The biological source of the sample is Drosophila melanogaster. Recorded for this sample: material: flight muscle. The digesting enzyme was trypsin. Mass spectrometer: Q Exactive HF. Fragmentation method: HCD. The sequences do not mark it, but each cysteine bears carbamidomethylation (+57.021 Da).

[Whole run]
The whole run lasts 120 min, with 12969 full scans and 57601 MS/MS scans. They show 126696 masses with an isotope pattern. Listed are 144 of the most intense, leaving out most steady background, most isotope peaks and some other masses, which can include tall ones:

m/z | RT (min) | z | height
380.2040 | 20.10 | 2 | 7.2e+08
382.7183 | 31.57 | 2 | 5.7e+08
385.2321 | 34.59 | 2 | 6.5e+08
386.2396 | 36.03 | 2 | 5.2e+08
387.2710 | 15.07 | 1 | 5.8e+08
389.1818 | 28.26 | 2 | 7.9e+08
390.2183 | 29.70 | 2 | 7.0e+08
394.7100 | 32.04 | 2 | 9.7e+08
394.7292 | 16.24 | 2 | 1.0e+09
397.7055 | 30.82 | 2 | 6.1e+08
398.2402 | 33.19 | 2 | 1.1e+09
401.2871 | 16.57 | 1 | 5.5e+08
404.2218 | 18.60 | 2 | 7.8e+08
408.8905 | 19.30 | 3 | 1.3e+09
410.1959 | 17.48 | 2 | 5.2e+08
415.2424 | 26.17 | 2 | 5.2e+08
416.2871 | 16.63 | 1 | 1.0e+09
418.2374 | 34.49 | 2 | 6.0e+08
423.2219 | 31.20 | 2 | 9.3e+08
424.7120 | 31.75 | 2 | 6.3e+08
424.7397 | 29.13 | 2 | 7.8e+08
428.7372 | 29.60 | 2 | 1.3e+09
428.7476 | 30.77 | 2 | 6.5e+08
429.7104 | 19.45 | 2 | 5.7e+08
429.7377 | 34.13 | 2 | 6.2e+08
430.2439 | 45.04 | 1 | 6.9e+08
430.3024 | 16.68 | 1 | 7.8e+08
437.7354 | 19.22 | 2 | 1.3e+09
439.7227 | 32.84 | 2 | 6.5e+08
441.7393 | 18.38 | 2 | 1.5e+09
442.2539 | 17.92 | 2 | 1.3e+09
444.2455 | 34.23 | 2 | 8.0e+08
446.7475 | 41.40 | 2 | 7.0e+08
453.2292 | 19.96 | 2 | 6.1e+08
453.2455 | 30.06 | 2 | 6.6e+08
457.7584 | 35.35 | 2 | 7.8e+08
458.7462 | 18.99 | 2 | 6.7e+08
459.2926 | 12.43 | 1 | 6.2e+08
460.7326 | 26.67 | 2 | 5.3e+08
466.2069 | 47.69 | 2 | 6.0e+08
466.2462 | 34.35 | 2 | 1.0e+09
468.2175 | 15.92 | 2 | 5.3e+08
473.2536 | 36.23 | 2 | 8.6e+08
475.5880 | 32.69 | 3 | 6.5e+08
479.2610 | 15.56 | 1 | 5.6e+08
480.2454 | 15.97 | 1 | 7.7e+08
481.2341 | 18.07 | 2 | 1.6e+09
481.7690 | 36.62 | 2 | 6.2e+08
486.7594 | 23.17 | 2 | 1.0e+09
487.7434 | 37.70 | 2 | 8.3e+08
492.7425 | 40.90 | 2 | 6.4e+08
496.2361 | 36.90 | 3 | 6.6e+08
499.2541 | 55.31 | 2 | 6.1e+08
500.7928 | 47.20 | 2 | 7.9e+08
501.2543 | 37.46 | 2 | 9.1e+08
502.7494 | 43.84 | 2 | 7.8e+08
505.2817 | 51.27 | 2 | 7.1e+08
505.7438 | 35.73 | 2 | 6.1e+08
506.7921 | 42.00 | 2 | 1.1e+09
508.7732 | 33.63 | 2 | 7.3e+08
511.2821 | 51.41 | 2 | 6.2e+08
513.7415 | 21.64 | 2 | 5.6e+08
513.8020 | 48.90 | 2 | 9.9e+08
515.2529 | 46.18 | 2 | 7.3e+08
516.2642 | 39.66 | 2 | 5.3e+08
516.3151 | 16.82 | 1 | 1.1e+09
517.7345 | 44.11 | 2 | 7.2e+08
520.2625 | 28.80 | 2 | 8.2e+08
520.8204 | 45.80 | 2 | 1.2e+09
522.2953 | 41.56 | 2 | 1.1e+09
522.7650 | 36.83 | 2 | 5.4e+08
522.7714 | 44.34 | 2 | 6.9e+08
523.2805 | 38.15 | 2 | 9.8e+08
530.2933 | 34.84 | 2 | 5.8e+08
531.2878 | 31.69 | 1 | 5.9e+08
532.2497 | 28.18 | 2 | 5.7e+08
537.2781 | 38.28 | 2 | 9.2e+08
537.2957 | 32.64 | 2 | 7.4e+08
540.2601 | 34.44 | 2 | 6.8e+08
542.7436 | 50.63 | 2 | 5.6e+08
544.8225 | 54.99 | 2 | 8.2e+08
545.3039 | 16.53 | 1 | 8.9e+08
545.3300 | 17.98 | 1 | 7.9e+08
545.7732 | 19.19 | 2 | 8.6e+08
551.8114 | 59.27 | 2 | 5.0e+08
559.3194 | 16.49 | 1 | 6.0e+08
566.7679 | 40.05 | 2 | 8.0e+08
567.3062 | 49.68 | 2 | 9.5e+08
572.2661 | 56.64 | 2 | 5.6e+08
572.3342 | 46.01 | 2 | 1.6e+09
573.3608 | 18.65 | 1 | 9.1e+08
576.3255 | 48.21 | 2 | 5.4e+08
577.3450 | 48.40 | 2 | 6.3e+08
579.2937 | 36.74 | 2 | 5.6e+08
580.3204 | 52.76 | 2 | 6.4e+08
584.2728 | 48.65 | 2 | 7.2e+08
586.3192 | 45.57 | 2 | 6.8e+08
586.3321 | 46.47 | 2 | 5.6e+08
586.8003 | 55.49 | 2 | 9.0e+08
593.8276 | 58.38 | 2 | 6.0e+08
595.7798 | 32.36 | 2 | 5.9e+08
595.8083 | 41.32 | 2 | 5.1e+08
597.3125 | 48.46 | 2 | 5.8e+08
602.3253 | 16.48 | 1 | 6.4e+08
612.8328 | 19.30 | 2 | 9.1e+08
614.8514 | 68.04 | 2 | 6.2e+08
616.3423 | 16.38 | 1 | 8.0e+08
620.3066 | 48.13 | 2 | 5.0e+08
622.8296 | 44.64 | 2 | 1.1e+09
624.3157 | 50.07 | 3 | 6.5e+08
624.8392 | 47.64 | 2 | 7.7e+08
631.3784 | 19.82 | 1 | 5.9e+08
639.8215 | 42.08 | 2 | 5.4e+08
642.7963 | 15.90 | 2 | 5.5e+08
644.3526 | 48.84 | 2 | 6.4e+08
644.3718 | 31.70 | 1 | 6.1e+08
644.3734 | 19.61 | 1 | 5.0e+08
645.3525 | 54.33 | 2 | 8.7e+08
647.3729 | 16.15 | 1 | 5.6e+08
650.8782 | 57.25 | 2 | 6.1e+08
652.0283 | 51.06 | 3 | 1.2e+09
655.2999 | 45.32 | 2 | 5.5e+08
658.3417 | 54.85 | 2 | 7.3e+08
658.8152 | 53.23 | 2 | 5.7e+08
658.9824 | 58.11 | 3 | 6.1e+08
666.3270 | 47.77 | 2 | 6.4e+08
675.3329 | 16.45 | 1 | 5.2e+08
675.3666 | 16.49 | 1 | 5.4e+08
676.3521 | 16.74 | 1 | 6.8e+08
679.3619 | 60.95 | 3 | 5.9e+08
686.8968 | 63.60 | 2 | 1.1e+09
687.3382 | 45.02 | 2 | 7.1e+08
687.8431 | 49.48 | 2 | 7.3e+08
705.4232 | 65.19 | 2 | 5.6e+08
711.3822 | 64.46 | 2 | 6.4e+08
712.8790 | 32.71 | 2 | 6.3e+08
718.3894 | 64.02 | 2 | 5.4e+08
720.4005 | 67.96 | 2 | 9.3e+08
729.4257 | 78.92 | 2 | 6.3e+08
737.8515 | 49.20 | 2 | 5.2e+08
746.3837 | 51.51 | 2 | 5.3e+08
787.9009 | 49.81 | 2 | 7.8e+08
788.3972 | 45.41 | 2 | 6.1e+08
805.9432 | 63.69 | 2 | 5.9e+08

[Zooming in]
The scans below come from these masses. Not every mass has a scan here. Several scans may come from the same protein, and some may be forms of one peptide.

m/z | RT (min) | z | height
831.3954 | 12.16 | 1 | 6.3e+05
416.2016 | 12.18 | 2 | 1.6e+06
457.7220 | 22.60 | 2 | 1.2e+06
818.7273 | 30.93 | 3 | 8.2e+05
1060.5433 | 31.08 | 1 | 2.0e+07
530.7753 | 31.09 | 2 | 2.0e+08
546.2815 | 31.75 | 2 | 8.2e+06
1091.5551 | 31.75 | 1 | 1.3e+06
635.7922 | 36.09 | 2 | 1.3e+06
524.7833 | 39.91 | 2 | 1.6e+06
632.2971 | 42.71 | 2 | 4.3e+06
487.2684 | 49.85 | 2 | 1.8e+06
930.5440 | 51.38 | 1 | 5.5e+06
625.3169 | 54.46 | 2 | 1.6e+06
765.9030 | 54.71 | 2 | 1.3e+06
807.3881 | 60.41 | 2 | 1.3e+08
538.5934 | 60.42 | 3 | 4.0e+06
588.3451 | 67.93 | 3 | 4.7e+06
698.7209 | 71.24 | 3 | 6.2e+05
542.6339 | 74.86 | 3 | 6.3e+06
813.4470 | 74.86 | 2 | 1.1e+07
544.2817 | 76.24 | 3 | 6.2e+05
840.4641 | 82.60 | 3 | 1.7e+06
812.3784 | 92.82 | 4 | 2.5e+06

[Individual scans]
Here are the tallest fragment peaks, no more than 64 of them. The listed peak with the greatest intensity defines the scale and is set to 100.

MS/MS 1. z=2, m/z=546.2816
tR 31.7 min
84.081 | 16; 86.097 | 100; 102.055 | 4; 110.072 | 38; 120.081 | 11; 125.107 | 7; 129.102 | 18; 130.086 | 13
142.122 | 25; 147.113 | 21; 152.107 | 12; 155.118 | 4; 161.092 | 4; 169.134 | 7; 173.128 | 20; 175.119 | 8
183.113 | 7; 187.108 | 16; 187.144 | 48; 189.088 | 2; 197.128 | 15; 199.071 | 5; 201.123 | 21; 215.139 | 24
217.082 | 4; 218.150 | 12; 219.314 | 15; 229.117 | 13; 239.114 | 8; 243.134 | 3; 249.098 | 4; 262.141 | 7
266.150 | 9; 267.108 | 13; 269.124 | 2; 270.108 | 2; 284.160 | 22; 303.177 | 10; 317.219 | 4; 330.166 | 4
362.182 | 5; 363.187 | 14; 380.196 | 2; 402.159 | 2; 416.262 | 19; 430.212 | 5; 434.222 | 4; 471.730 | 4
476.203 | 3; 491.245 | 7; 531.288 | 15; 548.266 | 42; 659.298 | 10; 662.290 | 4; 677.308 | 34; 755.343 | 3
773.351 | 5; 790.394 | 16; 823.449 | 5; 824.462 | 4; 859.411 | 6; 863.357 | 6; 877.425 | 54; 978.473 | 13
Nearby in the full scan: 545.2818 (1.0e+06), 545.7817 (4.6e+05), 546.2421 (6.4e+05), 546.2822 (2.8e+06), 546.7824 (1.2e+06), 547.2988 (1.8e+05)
Peptide call: LTSLEGGATDK (secure)
Source protein: Mitochondrial nucleoid factor 1 (Dmel\CG46459, A0A6H2EGA2)
Ions assigned: 84.081 = Imm-K-17; 86.097 = Imm-L/I; 102.055 = Imm-E; 129.102 = y1-18; 130.086 = y1-17; 147.113 = y1; 161.092 = internal TS-28; 173.128 = internal SL-28; 183.113 = internal SL-18; 187.144 = a2; 189.088 = internal TS; 197.128 = b2-18; 199.071 = internal TD-18; 201.123 = internal SL; 215.139 = b2; 217.082 = internal TD; 243.134 = internal LE; 262.141 = y2; 284.160 = b3-18; 330.166 = internal SLE; 363.187 = y3; 430.212 = y9-18(2+); 434.222 = y4; 491.245 = y5; 548.266 = y6; 659.298 = y7-18; 677.308 = y7; 790.394 = y8; 859.411 = y9-18; 877.425 = y9; 978.473 = y10

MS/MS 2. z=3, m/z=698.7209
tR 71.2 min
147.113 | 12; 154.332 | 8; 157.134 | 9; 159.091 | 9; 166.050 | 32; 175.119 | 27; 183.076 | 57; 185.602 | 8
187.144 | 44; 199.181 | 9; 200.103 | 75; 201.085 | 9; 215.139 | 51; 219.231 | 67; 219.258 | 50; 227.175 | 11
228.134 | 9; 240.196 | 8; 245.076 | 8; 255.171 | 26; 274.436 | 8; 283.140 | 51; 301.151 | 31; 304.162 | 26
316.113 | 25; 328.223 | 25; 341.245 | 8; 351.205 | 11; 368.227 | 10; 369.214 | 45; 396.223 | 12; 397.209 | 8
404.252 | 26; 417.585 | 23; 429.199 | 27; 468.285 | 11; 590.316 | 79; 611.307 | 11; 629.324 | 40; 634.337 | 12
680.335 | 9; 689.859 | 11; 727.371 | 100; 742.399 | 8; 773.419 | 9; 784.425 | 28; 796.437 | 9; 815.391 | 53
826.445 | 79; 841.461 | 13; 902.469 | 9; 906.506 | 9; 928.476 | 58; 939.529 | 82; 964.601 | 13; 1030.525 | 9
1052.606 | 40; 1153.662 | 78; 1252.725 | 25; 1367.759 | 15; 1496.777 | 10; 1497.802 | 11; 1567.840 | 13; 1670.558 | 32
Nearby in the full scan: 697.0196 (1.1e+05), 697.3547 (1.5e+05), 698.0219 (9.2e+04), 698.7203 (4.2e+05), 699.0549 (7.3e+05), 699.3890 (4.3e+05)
Peptide call: AQTLLAEDVTLLVHGESGLK (secure)
Source protein: Tyrosine--tRNA ligase, mitochondrial (TyrRS-m, Q9W107)
Ions assigned: 147.113 = y1; 183.076 = b2-17; 187.144 = internal TL-28; 199.181 = internal LL-28; 200.103 = b2; 201.085 = internal AE; 215.139 = internal TL; 227.175 = internal LL; 245.076 = internal ED; 283.140 = b3-18; 301.151 = b3; 316.113 = internal AED; 328.223 = internal TLL; 396.223 = b4-18; 397.209 = b4-17; 404.252 = y4; 429.199 = internal LAED; 590.316 = y6; 727.371 = y7; 784.425 = y15(2+); 826.445 = y8; 939.529 = y9; 1052.606 = y10; 1153.662 = y11; 1252.725 = y12; 1567.840 = y15

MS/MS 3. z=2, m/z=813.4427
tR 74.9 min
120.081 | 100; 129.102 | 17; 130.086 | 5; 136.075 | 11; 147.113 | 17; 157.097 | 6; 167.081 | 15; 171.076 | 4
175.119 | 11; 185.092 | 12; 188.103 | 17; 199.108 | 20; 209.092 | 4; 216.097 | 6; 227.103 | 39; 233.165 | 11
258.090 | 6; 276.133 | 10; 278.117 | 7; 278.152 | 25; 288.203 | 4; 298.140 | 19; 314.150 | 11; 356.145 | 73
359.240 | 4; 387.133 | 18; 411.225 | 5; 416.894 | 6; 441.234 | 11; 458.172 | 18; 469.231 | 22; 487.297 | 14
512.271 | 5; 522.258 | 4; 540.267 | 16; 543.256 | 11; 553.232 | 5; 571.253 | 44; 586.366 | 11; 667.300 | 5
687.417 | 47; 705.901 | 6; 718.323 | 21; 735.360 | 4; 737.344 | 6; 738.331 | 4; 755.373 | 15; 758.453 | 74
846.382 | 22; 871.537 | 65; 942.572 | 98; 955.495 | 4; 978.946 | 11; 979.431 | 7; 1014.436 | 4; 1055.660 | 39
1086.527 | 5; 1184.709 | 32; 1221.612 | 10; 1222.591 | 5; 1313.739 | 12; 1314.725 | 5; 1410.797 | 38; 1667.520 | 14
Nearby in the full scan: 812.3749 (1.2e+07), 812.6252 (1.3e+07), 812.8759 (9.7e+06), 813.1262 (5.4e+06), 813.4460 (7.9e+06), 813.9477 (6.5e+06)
Peptide call: NTPEEIALATVQALR (probable)
Source protein: Fructose-bisphosphate aldolase (Ald1, P07764)
Ions assigned: 175.119 = y1; 188.103 = a2; 199.108 = internal TP; 209.092 = internal PE-18; 216.097 = b2; 227.103 = internal PE; 288.203 = y2; 356.145 = internal PEE; 359.240 = y3; 469.231 = internal PEEI; 487.297 = y4; 540.267 = internal PEEIA; 586.366 = y5; 667.300 = b6-17; 687.417 = y6; 705.901 = y13(2+); 737.344 = b7-18; 738.331 = b7-17; 758.453 = y7; 871.537 = y8; 942.572 = y9; 1055.660 = y10; 1184.709 = y11; 1313.739 = y12; 1410.797 = y13
Likely interfering peptide: CPEALFQPSFLGMESCGIHETVYNSIMK/4 at m/z 812.12, with 147.113 = y1; 258.090 = b2; 278.152 = y2; 387.133 = b3; 458.172 = b4; 571.253 = b5; 718.323 = b6; 755.373 = y6; 846.382 = b7; 955.495 = y8

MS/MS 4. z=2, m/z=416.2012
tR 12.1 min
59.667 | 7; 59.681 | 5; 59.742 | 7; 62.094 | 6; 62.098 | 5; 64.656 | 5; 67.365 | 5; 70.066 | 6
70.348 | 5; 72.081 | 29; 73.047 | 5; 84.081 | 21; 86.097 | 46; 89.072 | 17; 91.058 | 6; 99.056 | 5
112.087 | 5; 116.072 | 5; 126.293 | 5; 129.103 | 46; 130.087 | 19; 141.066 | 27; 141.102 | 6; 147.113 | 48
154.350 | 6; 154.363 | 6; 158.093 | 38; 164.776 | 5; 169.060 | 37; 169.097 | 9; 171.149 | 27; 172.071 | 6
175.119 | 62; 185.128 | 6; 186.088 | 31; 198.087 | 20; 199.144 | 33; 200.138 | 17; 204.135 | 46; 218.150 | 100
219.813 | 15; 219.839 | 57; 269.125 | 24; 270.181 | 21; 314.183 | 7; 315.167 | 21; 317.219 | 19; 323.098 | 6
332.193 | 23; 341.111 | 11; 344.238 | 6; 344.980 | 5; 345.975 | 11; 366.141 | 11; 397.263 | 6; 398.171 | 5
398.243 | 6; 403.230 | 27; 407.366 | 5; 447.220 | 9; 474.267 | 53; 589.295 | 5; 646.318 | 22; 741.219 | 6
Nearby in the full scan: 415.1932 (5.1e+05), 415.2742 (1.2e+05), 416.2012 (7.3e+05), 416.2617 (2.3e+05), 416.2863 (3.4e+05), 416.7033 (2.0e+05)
Peptide call: ANGDAAQGK (secure)
Source protein: Fructose-bisphosphate aldolase (Ald1, P07764)
Ions assigned: 84.081 = Imm-K-17; 129.103 = y1-18; 130.087 = y1-17; 147.113 = y1; 158.093 = a2; 169.060 = b2-17; 186.088 = b2; 204.135 = y2; 314.183 = y3-18; 315.167 = y3-17; 332.193 = y3; 341.111 = b4-17; 403.230 = y4; 474.267 = y5; 589.295 = y6; 646.318 = y7

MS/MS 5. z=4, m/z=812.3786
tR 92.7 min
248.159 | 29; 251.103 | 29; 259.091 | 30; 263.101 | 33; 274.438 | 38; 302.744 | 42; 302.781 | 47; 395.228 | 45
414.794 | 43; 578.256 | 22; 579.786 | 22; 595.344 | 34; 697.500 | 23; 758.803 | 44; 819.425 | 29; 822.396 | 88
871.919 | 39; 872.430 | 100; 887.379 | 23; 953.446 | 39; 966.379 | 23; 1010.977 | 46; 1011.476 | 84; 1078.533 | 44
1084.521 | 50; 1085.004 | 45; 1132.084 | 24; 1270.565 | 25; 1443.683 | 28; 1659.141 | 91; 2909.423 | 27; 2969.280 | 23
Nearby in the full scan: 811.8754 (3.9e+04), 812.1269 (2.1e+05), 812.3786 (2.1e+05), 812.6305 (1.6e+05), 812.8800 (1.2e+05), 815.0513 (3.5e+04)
Peptide call: TTETCIEELFDYVAELDHCVSHSLFTK selected as M+2 (probable)
Source protein: RH21839p (CG41623-RA, D2NUK7)
Ions assigned: 248.159 = y2; 395.228 = y3; 595.344 = y5; 819.425 = y7; 822.396 = y14(2+); 871.919 = y15(2+); 953.446 = y16(2+); 1010.977 = y17(2+); 1011.476 = y17(2+) isotope; 1078.533 = y9; 1084.521 = y18(2+); 1443.683 = y12

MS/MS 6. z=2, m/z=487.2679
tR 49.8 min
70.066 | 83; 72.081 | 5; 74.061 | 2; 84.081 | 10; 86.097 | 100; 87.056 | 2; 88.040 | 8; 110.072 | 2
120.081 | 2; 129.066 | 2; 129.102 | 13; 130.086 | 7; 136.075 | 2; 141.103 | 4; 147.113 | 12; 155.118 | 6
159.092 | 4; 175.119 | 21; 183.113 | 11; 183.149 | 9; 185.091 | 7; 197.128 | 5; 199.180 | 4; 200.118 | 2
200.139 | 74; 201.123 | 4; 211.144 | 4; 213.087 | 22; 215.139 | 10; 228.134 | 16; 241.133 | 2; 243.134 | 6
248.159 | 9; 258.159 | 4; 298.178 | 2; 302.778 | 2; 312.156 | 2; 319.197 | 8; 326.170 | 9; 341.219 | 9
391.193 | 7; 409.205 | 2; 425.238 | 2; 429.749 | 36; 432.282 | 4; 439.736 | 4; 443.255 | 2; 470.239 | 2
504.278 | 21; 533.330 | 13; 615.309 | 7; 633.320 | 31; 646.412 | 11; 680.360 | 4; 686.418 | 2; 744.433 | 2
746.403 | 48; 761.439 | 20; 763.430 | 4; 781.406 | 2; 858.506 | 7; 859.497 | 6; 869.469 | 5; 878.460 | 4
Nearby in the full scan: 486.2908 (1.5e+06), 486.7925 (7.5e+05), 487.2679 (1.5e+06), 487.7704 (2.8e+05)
Peptide call: NLLELTDR (secure)
Source protein: Tyrosine--tRNA ligase, mitochondrial (TyrRS-m, Q9W107)
Ions assigned: 74.061 = Imm-T; 86.097 = Imm-L/I; 87.056 = a1; 88.040 = Imm-D; 175.119 = y1; 197.128 = internal LT-18; 200.139 = a2; 215.139 = internal LT; 228.134 = b2; 243.134 = internal LE; 341.219 = b3; 391.193 = y3; 504.278 = y4; 615.309 = y5-18; 633.320 = y5; 746.403 = y6; 781.406 = b7-18
Likely interfering peptide: LPDITLATK/2 at m/z 486.29, with 147.113 = y1; 211.144 = b2; 248.159 = y2; 319.197 = y3; 326.170 = b3; 432.282 = y4; 533.330 = y5; 646.412 = y6; 761.439 = y7

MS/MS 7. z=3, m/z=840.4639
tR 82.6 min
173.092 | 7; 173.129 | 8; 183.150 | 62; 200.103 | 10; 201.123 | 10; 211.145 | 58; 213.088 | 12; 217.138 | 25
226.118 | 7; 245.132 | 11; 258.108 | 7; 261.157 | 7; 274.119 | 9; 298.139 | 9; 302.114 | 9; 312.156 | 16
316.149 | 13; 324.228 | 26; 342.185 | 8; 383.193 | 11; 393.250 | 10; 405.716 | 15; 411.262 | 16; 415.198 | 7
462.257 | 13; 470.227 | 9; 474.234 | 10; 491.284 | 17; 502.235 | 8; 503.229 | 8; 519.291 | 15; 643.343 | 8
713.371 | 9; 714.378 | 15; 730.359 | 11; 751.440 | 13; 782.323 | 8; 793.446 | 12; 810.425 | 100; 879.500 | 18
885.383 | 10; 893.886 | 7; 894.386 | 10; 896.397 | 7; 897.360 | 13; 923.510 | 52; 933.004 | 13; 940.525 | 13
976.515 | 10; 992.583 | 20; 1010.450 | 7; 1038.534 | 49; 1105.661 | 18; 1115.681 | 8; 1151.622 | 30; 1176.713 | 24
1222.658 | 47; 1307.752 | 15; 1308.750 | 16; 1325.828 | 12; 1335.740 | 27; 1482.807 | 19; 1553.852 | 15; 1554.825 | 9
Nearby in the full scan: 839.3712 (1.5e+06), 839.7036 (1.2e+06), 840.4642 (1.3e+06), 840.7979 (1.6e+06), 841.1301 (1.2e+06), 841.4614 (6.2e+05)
Peptide call: LMPLLSPDVAFLAIDLPGHGLSSR (secure)
Source protein: LD40450p (Dmel\CG11309, Q9VP51)
Ions assigned: 173.129 = internal LS-28; 183.150 = internal PL-28; 201.123 = internal LS; 211.145 = internal PL; 213.088 = internal PD; 217.138 = a2; 245.132 = b2; 312.156 = internal PDV; 324.228 = internal PLL; 342.185 = b3; 383.193 = internal PDVA; 405.716 = y8(2+); 411.262 = internal PLLS; 462.257 = y9(2+); 519.291 = y5; 643.343 = internal PDVAFL; 713.371 = y7; 810.425 = y8; 923.510 = y9; 933.004 = y18(2+); 976.515 = y19(2+); 1038.534 = y10; 1151.622 = y11; 1222.658 = y12; 1335.740 = y13; 1482.807 = y14; 1553.852 = y15

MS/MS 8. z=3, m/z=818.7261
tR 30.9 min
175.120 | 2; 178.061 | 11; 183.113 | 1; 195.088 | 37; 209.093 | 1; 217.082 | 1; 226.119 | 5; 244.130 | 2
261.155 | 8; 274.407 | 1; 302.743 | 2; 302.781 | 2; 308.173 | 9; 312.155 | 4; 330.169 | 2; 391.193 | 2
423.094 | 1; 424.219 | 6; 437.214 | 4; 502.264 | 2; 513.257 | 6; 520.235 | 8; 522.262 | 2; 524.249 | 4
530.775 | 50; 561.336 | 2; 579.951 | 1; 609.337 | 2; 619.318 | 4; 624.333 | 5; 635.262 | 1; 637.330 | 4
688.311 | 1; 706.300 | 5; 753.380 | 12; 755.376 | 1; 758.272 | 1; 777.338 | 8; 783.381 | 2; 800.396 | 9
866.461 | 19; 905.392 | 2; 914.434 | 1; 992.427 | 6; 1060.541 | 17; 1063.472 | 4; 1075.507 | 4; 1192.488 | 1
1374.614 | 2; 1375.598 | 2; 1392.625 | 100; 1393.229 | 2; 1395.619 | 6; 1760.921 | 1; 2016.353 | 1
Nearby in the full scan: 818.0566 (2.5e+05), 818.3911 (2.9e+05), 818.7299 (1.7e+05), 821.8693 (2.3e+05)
Peptide call: GHIESLYNKYQECNDRVNGR selected as M+2 (favoured) or GHIESLYNKYQECNDRVN[Deamidated]GR selected as M+1 (outside chance) or GHIESLYNKYQECN[Deamidated]DRVNGR selected as M+1 (outside chance)
The 1 Da shift has two readings: isotope or deamidation.
Source protein: RH21839p (CG41623-RA, D2NUK7)
Ions assigned, taking the likeliest candidate: 175.120 = y1; 195.088 = b2; 217.082 = internal ES; 308.173 = b3; 312.155 = internal IES-18; 330.169 = internal IES; 437.214 = b4; 513.257 = b9-17(2+); 524.249 = b5; 609.337 = a6; 619.318 = b6-18; 637.330 = b6; 800.396 = b7; 914.434 = b8; 1392.625 = y11-18

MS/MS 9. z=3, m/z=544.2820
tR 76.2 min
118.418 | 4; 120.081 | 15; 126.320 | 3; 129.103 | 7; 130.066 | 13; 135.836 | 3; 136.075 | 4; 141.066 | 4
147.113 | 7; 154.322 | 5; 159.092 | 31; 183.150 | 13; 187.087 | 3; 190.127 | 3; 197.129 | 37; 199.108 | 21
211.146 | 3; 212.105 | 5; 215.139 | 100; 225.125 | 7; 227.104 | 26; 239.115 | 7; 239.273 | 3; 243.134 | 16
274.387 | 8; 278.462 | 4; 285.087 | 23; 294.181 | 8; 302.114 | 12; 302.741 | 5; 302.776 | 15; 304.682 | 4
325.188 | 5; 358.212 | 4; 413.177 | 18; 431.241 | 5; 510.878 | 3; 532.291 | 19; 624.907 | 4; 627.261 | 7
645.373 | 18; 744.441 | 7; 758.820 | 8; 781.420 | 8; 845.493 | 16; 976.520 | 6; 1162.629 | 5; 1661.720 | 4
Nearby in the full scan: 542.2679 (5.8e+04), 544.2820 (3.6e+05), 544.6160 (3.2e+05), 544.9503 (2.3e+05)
Peptide call: ELPEWMTVLTHFK (secure)
Source protein: RE22711p (jef, Q8SX39)
Ions assigned: 120.081 = Imm-F; 129.103 = y1-18; 147.113 = y1; 159.092 = Imm-W; 183.150 = internal LP-28; 199.108 = internal PE-28; 211.146 = internal LP; 215.139 = a2; 225.125 = b2-18; 227.104 = internal PE; 239.115 = internal TH; 243.134 = b2; 294.181 = y2; 431.241 = y3; 532.291 = y4; 645.373 = y5; 744.441 = y6; 845.493 = y7; 976.520 = y8

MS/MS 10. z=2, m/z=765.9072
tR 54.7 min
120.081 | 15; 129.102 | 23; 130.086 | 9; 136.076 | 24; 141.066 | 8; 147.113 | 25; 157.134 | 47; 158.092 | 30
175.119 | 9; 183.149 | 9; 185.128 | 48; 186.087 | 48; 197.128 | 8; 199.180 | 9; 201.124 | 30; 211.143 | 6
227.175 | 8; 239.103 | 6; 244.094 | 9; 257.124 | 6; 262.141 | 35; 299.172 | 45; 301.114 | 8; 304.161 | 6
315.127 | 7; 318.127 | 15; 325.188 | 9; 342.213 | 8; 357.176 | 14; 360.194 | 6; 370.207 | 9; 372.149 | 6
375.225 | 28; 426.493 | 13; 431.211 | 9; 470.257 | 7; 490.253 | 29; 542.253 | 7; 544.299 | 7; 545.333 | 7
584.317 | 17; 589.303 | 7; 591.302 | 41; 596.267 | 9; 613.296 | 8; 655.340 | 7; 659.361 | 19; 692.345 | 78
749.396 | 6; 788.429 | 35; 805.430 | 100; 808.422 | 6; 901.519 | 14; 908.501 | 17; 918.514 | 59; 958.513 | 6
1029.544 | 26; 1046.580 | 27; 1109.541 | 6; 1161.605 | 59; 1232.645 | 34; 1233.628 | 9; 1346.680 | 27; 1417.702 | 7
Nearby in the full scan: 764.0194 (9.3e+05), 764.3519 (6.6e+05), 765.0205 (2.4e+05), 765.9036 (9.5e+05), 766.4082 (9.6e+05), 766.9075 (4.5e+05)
Peptide call: IANADQLLTTDIDK (secure)
Source protein: ATP-binding cassette sub-family D member 3 (Abcd3, Q9VWC8)
Ions assigned: 129.102 = y1-18; 130.086 = y1-17; 147.113 = y1; 157.134 = a2; 158.092 = internal AN-28; 185.128 = b2; 186.087 = internal AN; 199.180 = internal LL-28; 227.175 = internal LL; 244.094 = internal DQ; 257.124 = internal ANA; 262.141 = y2; 299.172 = b3; 301.114 = internal NAD; 318.127 = internal TTD; 342.213 = a4; 357.176 = internal DQL; 370.207 = b4; 372.149 = internal ANAD; 375.225 = y3; 431.211 = internal LTTD; 490.253 = y4; 591.302 = y5; 596.267 = b6-17; 613.296 = b6; 692.345 = y6; 805.430 = y7; 918.514 = y8; 1029.544 = y9-17; 1046.580 = y9; 1161.605 = y10; 1232.645 = y11; 1346.680 = y12; 1417.702 = y13

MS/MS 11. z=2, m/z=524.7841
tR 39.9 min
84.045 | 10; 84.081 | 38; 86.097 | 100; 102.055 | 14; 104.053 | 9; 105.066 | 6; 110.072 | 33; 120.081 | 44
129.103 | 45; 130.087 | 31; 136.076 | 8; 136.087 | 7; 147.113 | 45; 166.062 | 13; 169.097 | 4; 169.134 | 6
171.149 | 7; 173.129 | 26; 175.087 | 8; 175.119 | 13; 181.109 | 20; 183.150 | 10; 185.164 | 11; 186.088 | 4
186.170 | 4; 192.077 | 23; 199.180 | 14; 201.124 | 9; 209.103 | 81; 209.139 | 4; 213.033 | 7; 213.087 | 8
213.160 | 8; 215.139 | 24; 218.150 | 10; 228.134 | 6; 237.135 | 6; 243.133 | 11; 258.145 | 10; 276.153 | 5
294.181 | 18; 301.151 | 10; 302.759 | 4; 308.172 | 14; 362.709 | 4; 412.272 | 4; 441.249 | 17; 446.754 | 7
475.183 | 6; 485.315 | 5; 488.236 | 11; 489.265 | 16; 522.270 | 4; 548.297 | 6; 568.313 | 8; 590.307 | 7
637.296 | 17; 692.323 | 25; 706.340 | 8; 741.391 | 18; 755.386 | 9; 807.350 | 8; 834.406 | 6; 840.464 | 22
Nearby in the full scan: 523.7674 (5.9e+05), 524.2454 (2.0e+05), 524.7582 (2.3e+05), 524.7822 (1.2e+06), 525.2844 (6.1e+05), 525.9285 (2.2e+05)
Peptide call: AHVNSVFFK (secure)
Source protein: ATP-binding cassette sub-family D member 3 (Abcd3, Q9VWC8)
Ions assigned: 84.081 = Imm-K-17; 110.072 = Imm-H; 120.081 = Imm-F; 129.103 = y1-18; 130.087 = y1-17; 147.113 = y1; 181.109 = a2; 209.103 = b2; 294.181 = y2; 301.151 = internal VNS; 308.172 = b3; 441.249 = y3; 489.265 = y8(2+); 590.307 = b6-18; 741.391 = y6; 755.386 = b7; 840.464 = y7

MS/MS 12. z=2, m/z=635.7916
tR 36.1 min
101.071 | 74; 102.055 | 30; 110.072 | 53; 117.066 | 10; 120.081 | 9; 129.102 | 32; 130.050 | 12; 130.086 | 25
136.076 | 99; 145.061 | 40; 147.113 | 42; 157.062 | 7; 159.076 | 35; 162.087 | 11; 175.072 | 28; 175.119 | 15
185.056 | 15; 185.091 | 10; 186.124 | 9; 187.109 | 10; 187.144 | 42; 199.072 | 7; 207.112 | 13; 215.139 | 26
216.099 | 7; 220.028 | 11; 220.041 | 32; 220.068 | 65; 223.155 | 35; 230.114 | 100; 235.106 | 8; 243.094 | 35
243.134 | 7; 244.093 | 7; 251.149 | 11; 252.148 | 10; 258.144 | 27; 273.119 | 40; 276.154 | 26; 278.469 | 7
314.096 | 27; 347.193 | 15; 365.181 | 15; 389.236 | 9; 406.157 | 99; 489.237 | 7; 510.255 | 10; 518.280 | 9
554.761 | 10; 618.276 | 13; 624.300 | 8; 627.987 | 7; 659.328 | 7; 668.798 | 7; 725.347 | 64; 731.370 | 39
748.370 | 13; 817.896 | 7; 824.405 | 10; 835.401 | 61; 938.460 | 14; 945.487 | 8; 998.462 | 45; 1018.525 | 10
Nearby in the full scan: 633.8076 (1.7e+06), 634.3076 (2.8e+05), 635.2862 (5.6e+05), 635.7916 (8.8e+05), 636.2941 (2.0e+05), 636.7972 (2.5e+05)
Peptide call: SGQYSTEELEK (secure)
Source protein: LD05247p (Dmel\CG8839, Q7K2E1)
Ions assigned: 101.071 = Imm-Q; 102.055 = Imm-E; 117.066 = a2; 129.102 = y1-18; 130.086 = y1-17; 136.076 = Imm-Y; 145.061 = b2; 147.113 = y1; 258.144 = y2-18; 273.119 = b3; 276.154 = y2; 389.236 = y3; 518.280 = y4; 554.761 = y9-18(2+); 748.370 = y6; 835.401 = y7; 998.462 = y8

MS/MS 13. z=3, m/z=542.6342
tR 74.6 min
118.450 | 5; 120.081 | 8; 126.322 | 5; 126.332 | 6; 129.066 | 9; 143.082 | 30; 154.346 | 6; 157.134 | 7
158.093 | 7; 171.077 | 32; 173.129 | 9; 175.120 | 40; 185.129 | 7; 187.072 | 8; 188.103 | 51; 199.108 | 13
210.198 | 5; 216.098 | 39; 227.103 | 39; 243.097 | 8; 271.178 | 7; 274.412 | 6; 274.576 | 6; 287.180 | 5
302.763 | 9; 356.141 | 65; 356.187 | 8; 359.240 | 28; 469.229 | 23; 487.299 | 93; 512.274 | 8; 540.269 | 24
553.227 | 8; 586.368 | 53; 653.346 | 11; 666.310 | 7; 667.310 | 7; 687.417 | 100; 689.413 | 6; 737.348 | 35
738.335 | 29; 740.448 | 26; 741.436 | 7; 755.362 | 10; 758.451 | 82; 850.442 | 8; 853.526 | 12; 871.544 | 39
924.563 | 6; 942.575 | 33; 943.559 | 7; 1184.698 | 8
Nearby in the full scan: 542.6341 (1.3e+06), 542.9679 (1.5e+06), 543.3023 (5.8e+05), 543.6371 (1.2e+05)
Same neutral mass as scan 3, at another charge and at about the same time. The peaks in common include that scan's y3, y4, y5, y6, y7, y8, y9 and y11.
Peptide call: NTPEEIALATVQALR (secure)
Source protein: Fructose-bisphosphate aldolase (Ald1, P07764)
Ions assigned: 157.134 = internal IA-28; 158.093 = y1-17; 175.120 = y1; 185.129 = internal IA; 188.103 = a2; 199.108 = internal TP; 216.098 = b2; 227.103 = internal PE; 271.178 = y2-17; 359.240 = y3; 469.229 = internal PEEI; 487.299 = y4; 540.269 = internal PEEIA; 553.227 = b5-18; 586.368 = y5; 666.310 = b6-18; 687.417 = y6; 737.348 = b7-18; 738.335 = b7-17; 740.448 = y7-18; 741.436 = y7-17; 755.362 = b7; 758.451 = y7; 850.442 = b8-18; 853.526 = y8-18; 871.544 = y8; 924.563 = y9-18; 942.575 = y9; 1184.698 = y11

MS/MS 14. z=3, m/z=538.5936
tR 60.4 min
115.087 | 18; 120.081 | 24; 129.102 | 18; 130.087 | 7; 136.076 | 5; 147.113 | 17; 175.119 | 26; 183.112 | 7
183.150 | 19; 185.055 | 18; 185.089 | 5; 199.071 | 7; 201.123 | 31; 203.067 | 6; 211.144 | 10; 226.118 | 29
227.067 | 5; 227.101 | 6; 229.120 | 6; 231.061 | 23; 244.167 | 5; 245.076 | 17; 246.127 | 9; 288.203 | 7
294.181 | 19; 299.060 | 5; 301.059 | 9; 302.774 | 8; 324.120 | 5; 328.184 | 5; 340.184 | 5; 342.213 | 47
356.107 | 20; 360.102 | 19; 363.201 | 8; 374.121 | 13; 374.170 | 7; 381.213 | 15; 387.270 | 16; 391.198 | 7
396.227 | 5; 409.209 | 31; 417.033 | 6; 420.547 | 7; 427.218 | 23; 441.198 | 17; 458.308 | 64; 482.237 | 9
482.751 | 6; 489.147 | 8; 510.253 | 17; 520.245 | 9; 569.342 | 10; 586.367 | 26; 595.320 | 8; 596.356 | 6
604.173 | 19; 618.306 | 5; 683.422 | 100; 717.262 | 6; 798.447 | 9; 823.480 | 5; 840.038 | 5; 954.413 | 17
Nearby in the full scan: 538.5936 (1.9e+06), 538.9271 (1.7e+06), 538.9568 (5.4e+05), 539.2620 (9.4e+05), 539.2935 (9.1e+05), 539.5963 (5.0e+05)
Peptide call: DDEEDLVDPQAVLR (secure)
Source protein: RH21839p (CG41623-RA, D2NUK7)
Ions assigned: 175.119 = y1; 201.123 = internal DL-28; 203.067 = a2; 226.118 = internal PQ; 227.067 = internal DE-18; 229.120 = internal DL; 231.061 = b2; 245.076 = internal DE; 288.203 = y2; 328.184 = internal DLV; 342.213 = y6(2+); 356.107 = internal DEE-18; 360.102 = b3; 374.121 = internal DEE; 387.270 = y3; 396.227 = internal PQAV; 458.308 = y4; 489.147 = b4; 569.342 = y5-17; 586.367 = y5; 604.173 = b5; 683.422 = y6; 717.262 = b6; 798.447 = y7

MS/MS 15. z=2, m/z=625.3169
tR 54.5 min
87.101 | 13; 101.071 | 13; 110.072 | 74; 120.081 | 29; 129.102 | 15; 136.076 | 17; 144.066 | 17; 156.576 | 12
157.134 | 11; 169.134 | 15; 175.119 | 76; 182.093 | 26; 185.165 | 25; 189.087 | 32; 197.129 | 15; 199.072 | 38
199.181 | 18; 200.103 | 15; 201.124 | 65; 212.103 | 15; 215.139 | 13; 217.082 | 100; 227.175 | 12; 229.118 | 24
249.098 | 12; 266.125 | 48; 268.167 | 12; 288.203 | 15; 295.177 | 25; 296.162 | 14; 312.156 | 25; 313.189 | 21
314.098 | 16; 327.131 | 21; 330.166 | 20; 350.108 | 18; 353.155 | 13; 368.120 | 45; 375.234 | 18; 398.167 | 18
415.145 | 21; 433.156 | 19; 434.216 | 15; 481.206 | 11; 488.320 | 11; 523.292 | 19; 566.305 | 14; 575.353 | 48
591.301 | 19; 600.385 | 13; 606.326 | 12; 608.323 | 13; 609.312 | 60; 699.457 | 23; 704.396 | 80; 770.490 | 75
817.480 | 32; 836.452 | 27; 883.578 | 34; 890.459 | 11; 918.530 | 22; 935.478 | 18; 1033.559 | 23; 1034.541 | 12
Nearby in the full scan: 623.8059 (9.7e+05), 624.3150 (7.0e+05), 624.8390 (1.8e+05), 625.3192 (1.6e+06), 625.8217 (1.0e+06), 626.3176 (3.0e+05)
Peptide call: DTDTLESLSLR (secure)
Source protein: very-long-chain enoyl-CoA reductase (Sc2-RA, B6IDR5)
Ions assigned: 175.119 = y1; 189.087 = a2; 199.072 = b2-18; 217.082 = b2; 288.203 = y2; 312.156 = internal DTL-18; 314.098 = b3-18; 330.166 = internal DTL; 375.234 = y3; 415.145 = b4-18; 433.156 = b4; 488.320 = y4; 575.353 = y5; 704.396 = y6; 817.480 = y7; 918.530 = y8; 1033.559 = y9

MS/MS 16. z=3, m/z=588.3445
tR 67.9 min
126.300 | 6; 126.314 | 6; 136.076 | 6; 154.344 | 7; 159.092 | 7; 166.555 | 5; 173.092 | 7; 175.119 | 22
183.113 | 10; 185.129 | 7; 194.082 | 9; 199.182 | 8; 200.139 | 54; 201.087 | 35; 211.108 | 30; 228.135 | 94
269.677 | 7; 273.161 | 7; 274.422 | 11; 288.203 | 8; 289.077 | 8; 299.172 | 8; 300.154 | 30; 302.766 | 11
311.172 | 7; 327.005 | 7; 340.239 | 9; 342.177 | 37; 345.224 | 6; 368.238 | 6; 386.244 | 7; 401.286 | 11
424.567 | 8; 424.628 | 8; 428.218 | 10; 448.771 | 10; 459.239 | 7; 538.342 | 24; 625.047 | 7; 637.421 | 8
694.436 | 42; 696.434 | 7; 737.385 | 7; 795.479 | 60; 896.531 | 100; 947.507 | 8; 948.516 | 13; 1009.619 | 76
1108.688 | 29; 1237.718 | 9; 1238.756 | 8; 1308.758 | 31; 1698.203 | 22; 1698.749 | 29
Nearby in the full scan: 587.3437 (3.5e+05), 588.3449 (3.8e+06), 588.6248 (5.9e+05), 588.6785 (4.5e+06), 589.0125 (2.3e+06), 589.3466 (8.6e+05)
Peptide call: VQNIAEVLTTGVHILR (secure)
Source protein: Tyrosine--tRNA ligase, mitochondrial (TyrRS-m, Q9W107)
Ions assigned: 173.092 = internal AE-28; 175.119 = y1; 185.129 = internal IA; 200.139 = a2; 201.087 = internal AE; 211.108 = b2-17; 228.135 = b2; 269.677 = y4(2+); 288.203 = y2; 299.172 = internal NIA; 300.154 = internal AEV; 342.177 = b3; 401.286 = y3; 448.771 = y8(2+); 538.342 = y4; 637.421 = y5; 694.436 = y6; 737.385 = b7-17; 795.479 = y7; 896.531 = y8; 1009.619 = y9; 1108.688 = y10; 1237.718 = y11; 1308.758 = y12

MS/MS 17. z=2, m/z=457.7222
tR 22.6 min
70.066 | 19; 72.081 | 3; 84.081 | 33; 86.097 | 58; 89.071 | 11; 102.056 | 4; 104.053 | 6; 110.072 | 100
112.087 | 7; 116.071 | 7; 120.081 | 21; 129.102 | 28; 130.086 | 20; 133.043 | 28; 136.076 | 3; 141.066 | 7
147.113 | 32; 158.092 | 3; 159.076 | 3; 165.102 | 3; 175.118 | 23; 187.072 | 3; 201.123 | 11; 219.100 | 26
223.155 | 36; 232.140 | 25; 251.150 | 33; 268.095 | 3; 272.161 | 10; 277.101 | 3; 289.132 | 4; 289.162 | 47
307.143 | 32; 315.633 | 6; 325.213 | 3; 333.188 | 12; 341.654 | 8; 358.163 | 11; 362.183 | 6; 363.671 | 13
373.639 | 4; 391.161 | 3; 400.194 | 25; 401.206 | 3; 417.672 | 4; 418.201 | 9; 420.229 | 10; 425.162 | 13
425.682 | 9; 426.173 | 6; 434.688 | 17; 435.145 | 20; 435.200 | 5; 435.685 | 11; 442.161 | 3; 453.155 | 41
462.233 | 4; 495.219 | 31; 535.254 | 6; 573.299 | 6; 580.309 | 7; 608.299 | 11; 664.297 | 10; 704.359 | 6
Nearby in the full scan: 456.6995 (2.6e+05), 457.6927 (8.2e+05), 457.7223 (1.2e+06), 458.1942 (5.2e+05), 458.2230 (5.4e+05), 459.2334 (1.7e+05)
Peptide call: HLEDICK (secure)
Source protein: Eukaryotic translation initiation factor 3 subunit A (eIF3a, Q9VN25)
Ions assigned: 84.081 = Imm-K-17; 86.097 = Imm-L/I; 102.056 = Imm-E; 110.072 = Imm-H; 129.102 = y1-18; 130.086 = y1-17; 133.043 = Imm-C(cam); 147.113 = y1; 223.155 = a2; 251.150 = b2; 289.132 = y2-18; 307.143 = y2; 358.163 = internal LED; 362.183 = b3-18; 420.229 = y3; 495.219 = b4; 535.254 = y4; 580.309 = a5; 608.299 = b5; 664.297 = y5

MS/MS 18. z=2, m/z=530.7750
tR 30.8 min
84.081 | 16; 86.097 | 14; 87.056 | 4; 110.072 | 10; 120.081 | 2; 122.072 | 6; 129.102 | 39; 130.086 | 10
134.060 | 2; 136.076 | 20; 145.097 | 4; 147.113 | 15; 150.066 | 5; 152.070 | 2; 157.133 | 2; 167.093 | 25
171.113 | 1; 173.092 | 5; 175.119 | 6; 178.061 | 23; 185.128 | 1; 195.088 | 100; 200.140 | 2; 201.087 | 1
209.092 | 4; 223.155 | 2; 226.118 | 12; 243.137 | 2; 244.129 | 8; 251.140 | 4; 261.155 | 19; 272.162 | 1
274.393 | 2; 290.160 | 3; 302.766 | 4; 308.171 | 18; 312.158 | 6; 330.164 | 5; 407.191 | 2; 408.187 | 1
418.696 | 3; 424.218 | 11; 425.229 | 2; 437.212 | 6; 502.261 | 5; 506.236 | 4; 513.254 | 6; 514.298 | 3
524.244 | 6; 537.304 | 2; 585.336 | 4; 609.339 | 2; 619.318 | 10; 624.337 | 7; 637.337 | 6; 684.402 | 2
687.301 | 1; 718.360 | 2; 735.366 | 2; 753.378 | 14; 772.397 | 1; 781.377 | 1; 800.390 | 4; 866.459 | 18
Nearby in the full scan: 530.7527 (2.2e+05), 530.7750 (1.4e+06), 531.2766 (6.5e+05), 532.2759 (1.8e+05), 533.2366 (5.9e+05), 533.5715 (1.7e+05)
Peptide call: GHIESLYNK (secure)
Source protein: RH21839p (CG41623-RA, D2NUK7)
Ions assigned: 84.081 = Imm-K-17; 86.097 = Imm-L/I; 87.056 = Imm-N; 110.072 = Imm-H; 129.102 = y1-18; 130.086 = y1-17; 136.076 = Imm-Y; 147.113 = y1; 167.093 = a2; 195.088 = b2; 244.129 = y2-17; 261.155 = y2; 290.160 = b3-18; 308.171 = b3; 312.158 = internal IES-18; 330.164 = internal IES; 407.191 = y3-17; 424.218 = y3; 437.212 = b4; 502.261 = y8(2+); 506.236 = b5-18; 524.244 = b5; 537.304 = y4; 619.318 = b6-18; 624.337 = y5; 637.337 = b6; 735.366 = y6-18; 753.378 = y6; 772.397 = a7; 800.390 = b7; 866.459 = y7

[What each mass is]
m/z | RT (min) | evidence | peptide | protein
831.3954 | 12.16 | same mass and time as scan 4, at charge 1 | ANGDAAQGK | Ald1
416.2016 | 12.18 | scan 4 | ANGDAAQGK | Ald1
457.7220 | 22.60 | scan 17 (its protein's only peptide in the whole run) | HLEDICK | eIF3a (rests on one peptide)
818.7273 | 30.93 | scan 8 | GHIESLYNKYQECNDRVNGR selected as M+2 (uncertain) | RH21839p (D2NUK7)
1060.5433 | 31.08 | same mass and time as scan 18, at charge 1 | GHIESLYNK | RH21839p (D2NUK7)
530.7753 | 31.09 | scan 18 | GHIESLYNK | RH21839p (D2NUK7)
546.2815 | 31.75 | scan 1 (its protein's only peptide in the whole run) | LTSLEGGATDK | Mitochondrial nucleoid factor 1 (A0A6H2EGA2) (rests on one peptide)
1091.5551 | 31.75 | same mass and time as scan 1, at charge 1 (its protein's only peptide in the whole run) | LTSLEGGATDK | Mitochondrial nucleoid factor 1 (A0A6H2EGA2) (rests on one peptide)
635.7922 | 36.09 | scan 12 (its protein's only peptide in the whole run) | SGQYSTEELEK | LD05247p (Q7K2E1) (rests on one peptide)
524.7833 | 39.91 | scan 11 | AHVNSVFFK | Abcd3
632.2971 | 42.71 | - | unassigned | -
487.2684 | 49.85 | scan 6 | NLLELTDR | TyrRS-m
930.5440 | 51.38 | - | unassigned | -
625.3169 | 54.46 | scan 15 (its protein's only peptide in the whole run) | DTDTLESLSLR | Sc2-RA (rests on one peptide)
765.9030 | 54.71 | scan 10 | IANADQLLTTDIDK | Abcd3
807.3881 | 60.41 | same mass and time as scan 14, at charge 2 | DDEEDLVDPQAVLR | RH21839p (D2NUK7)
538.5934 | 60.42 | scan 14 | DDEEDLVDPQAVLR | RH21839p (D2NUK7)
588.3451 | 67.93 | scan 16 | VQNIAEVLTTGVHILR | TyrRS-m
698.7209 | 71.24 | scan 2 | AQTLLAEDVTLLVHGESGLK | TyrRS-m
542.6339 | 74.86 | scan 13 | NTPEEIALATVQALR | Ald1
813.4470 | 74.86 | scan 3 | NTPEEIALATVQALR | Ald1
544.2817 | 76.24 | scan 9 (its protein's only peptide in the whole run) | ELPEWMTVLTHFK | jef (rests on one peptide)
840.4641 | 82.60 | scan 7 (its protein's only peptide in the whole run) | LMPLLSPDVAFLAIDLPGHGLSSR | LD40450p (Q9VP51) (rests on one peptide)
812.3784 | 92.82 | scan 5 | TTETCIEELFDYVAELDHCVSHSLFTK selected as M+2 | RH21839p (D2NUK7)

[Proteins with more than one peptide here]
- Scans 2, 6 and 16: 3 peptides of Tyrosine--tRNA ligase, mitochondrial (TyrRS-m, Q9W107). These scans cover residues 27-34, 334-353 and 430-445 of its 464 residues.
- Scans 3, 4 and 13: 2 peptides of Fructose-bisphosphate aldolase (Ald1, P07764). These scans cover residues 243-257 and 333-341 of its 361 residues.
- Scans 5, 8, 14 and 18: 4 peptides of RH21839p (CG41623-RA, D2NUK7). These scans cover residues 35-48, 55-74 and 77-103 of its 105 residues.
- Scans 10 and 11: 2 peptides of ATP-binding cassette sub-family D member 3 (Abcd3, Q9VWC8). These scans cover residues 61-69 and 186-199 of its 665 residues.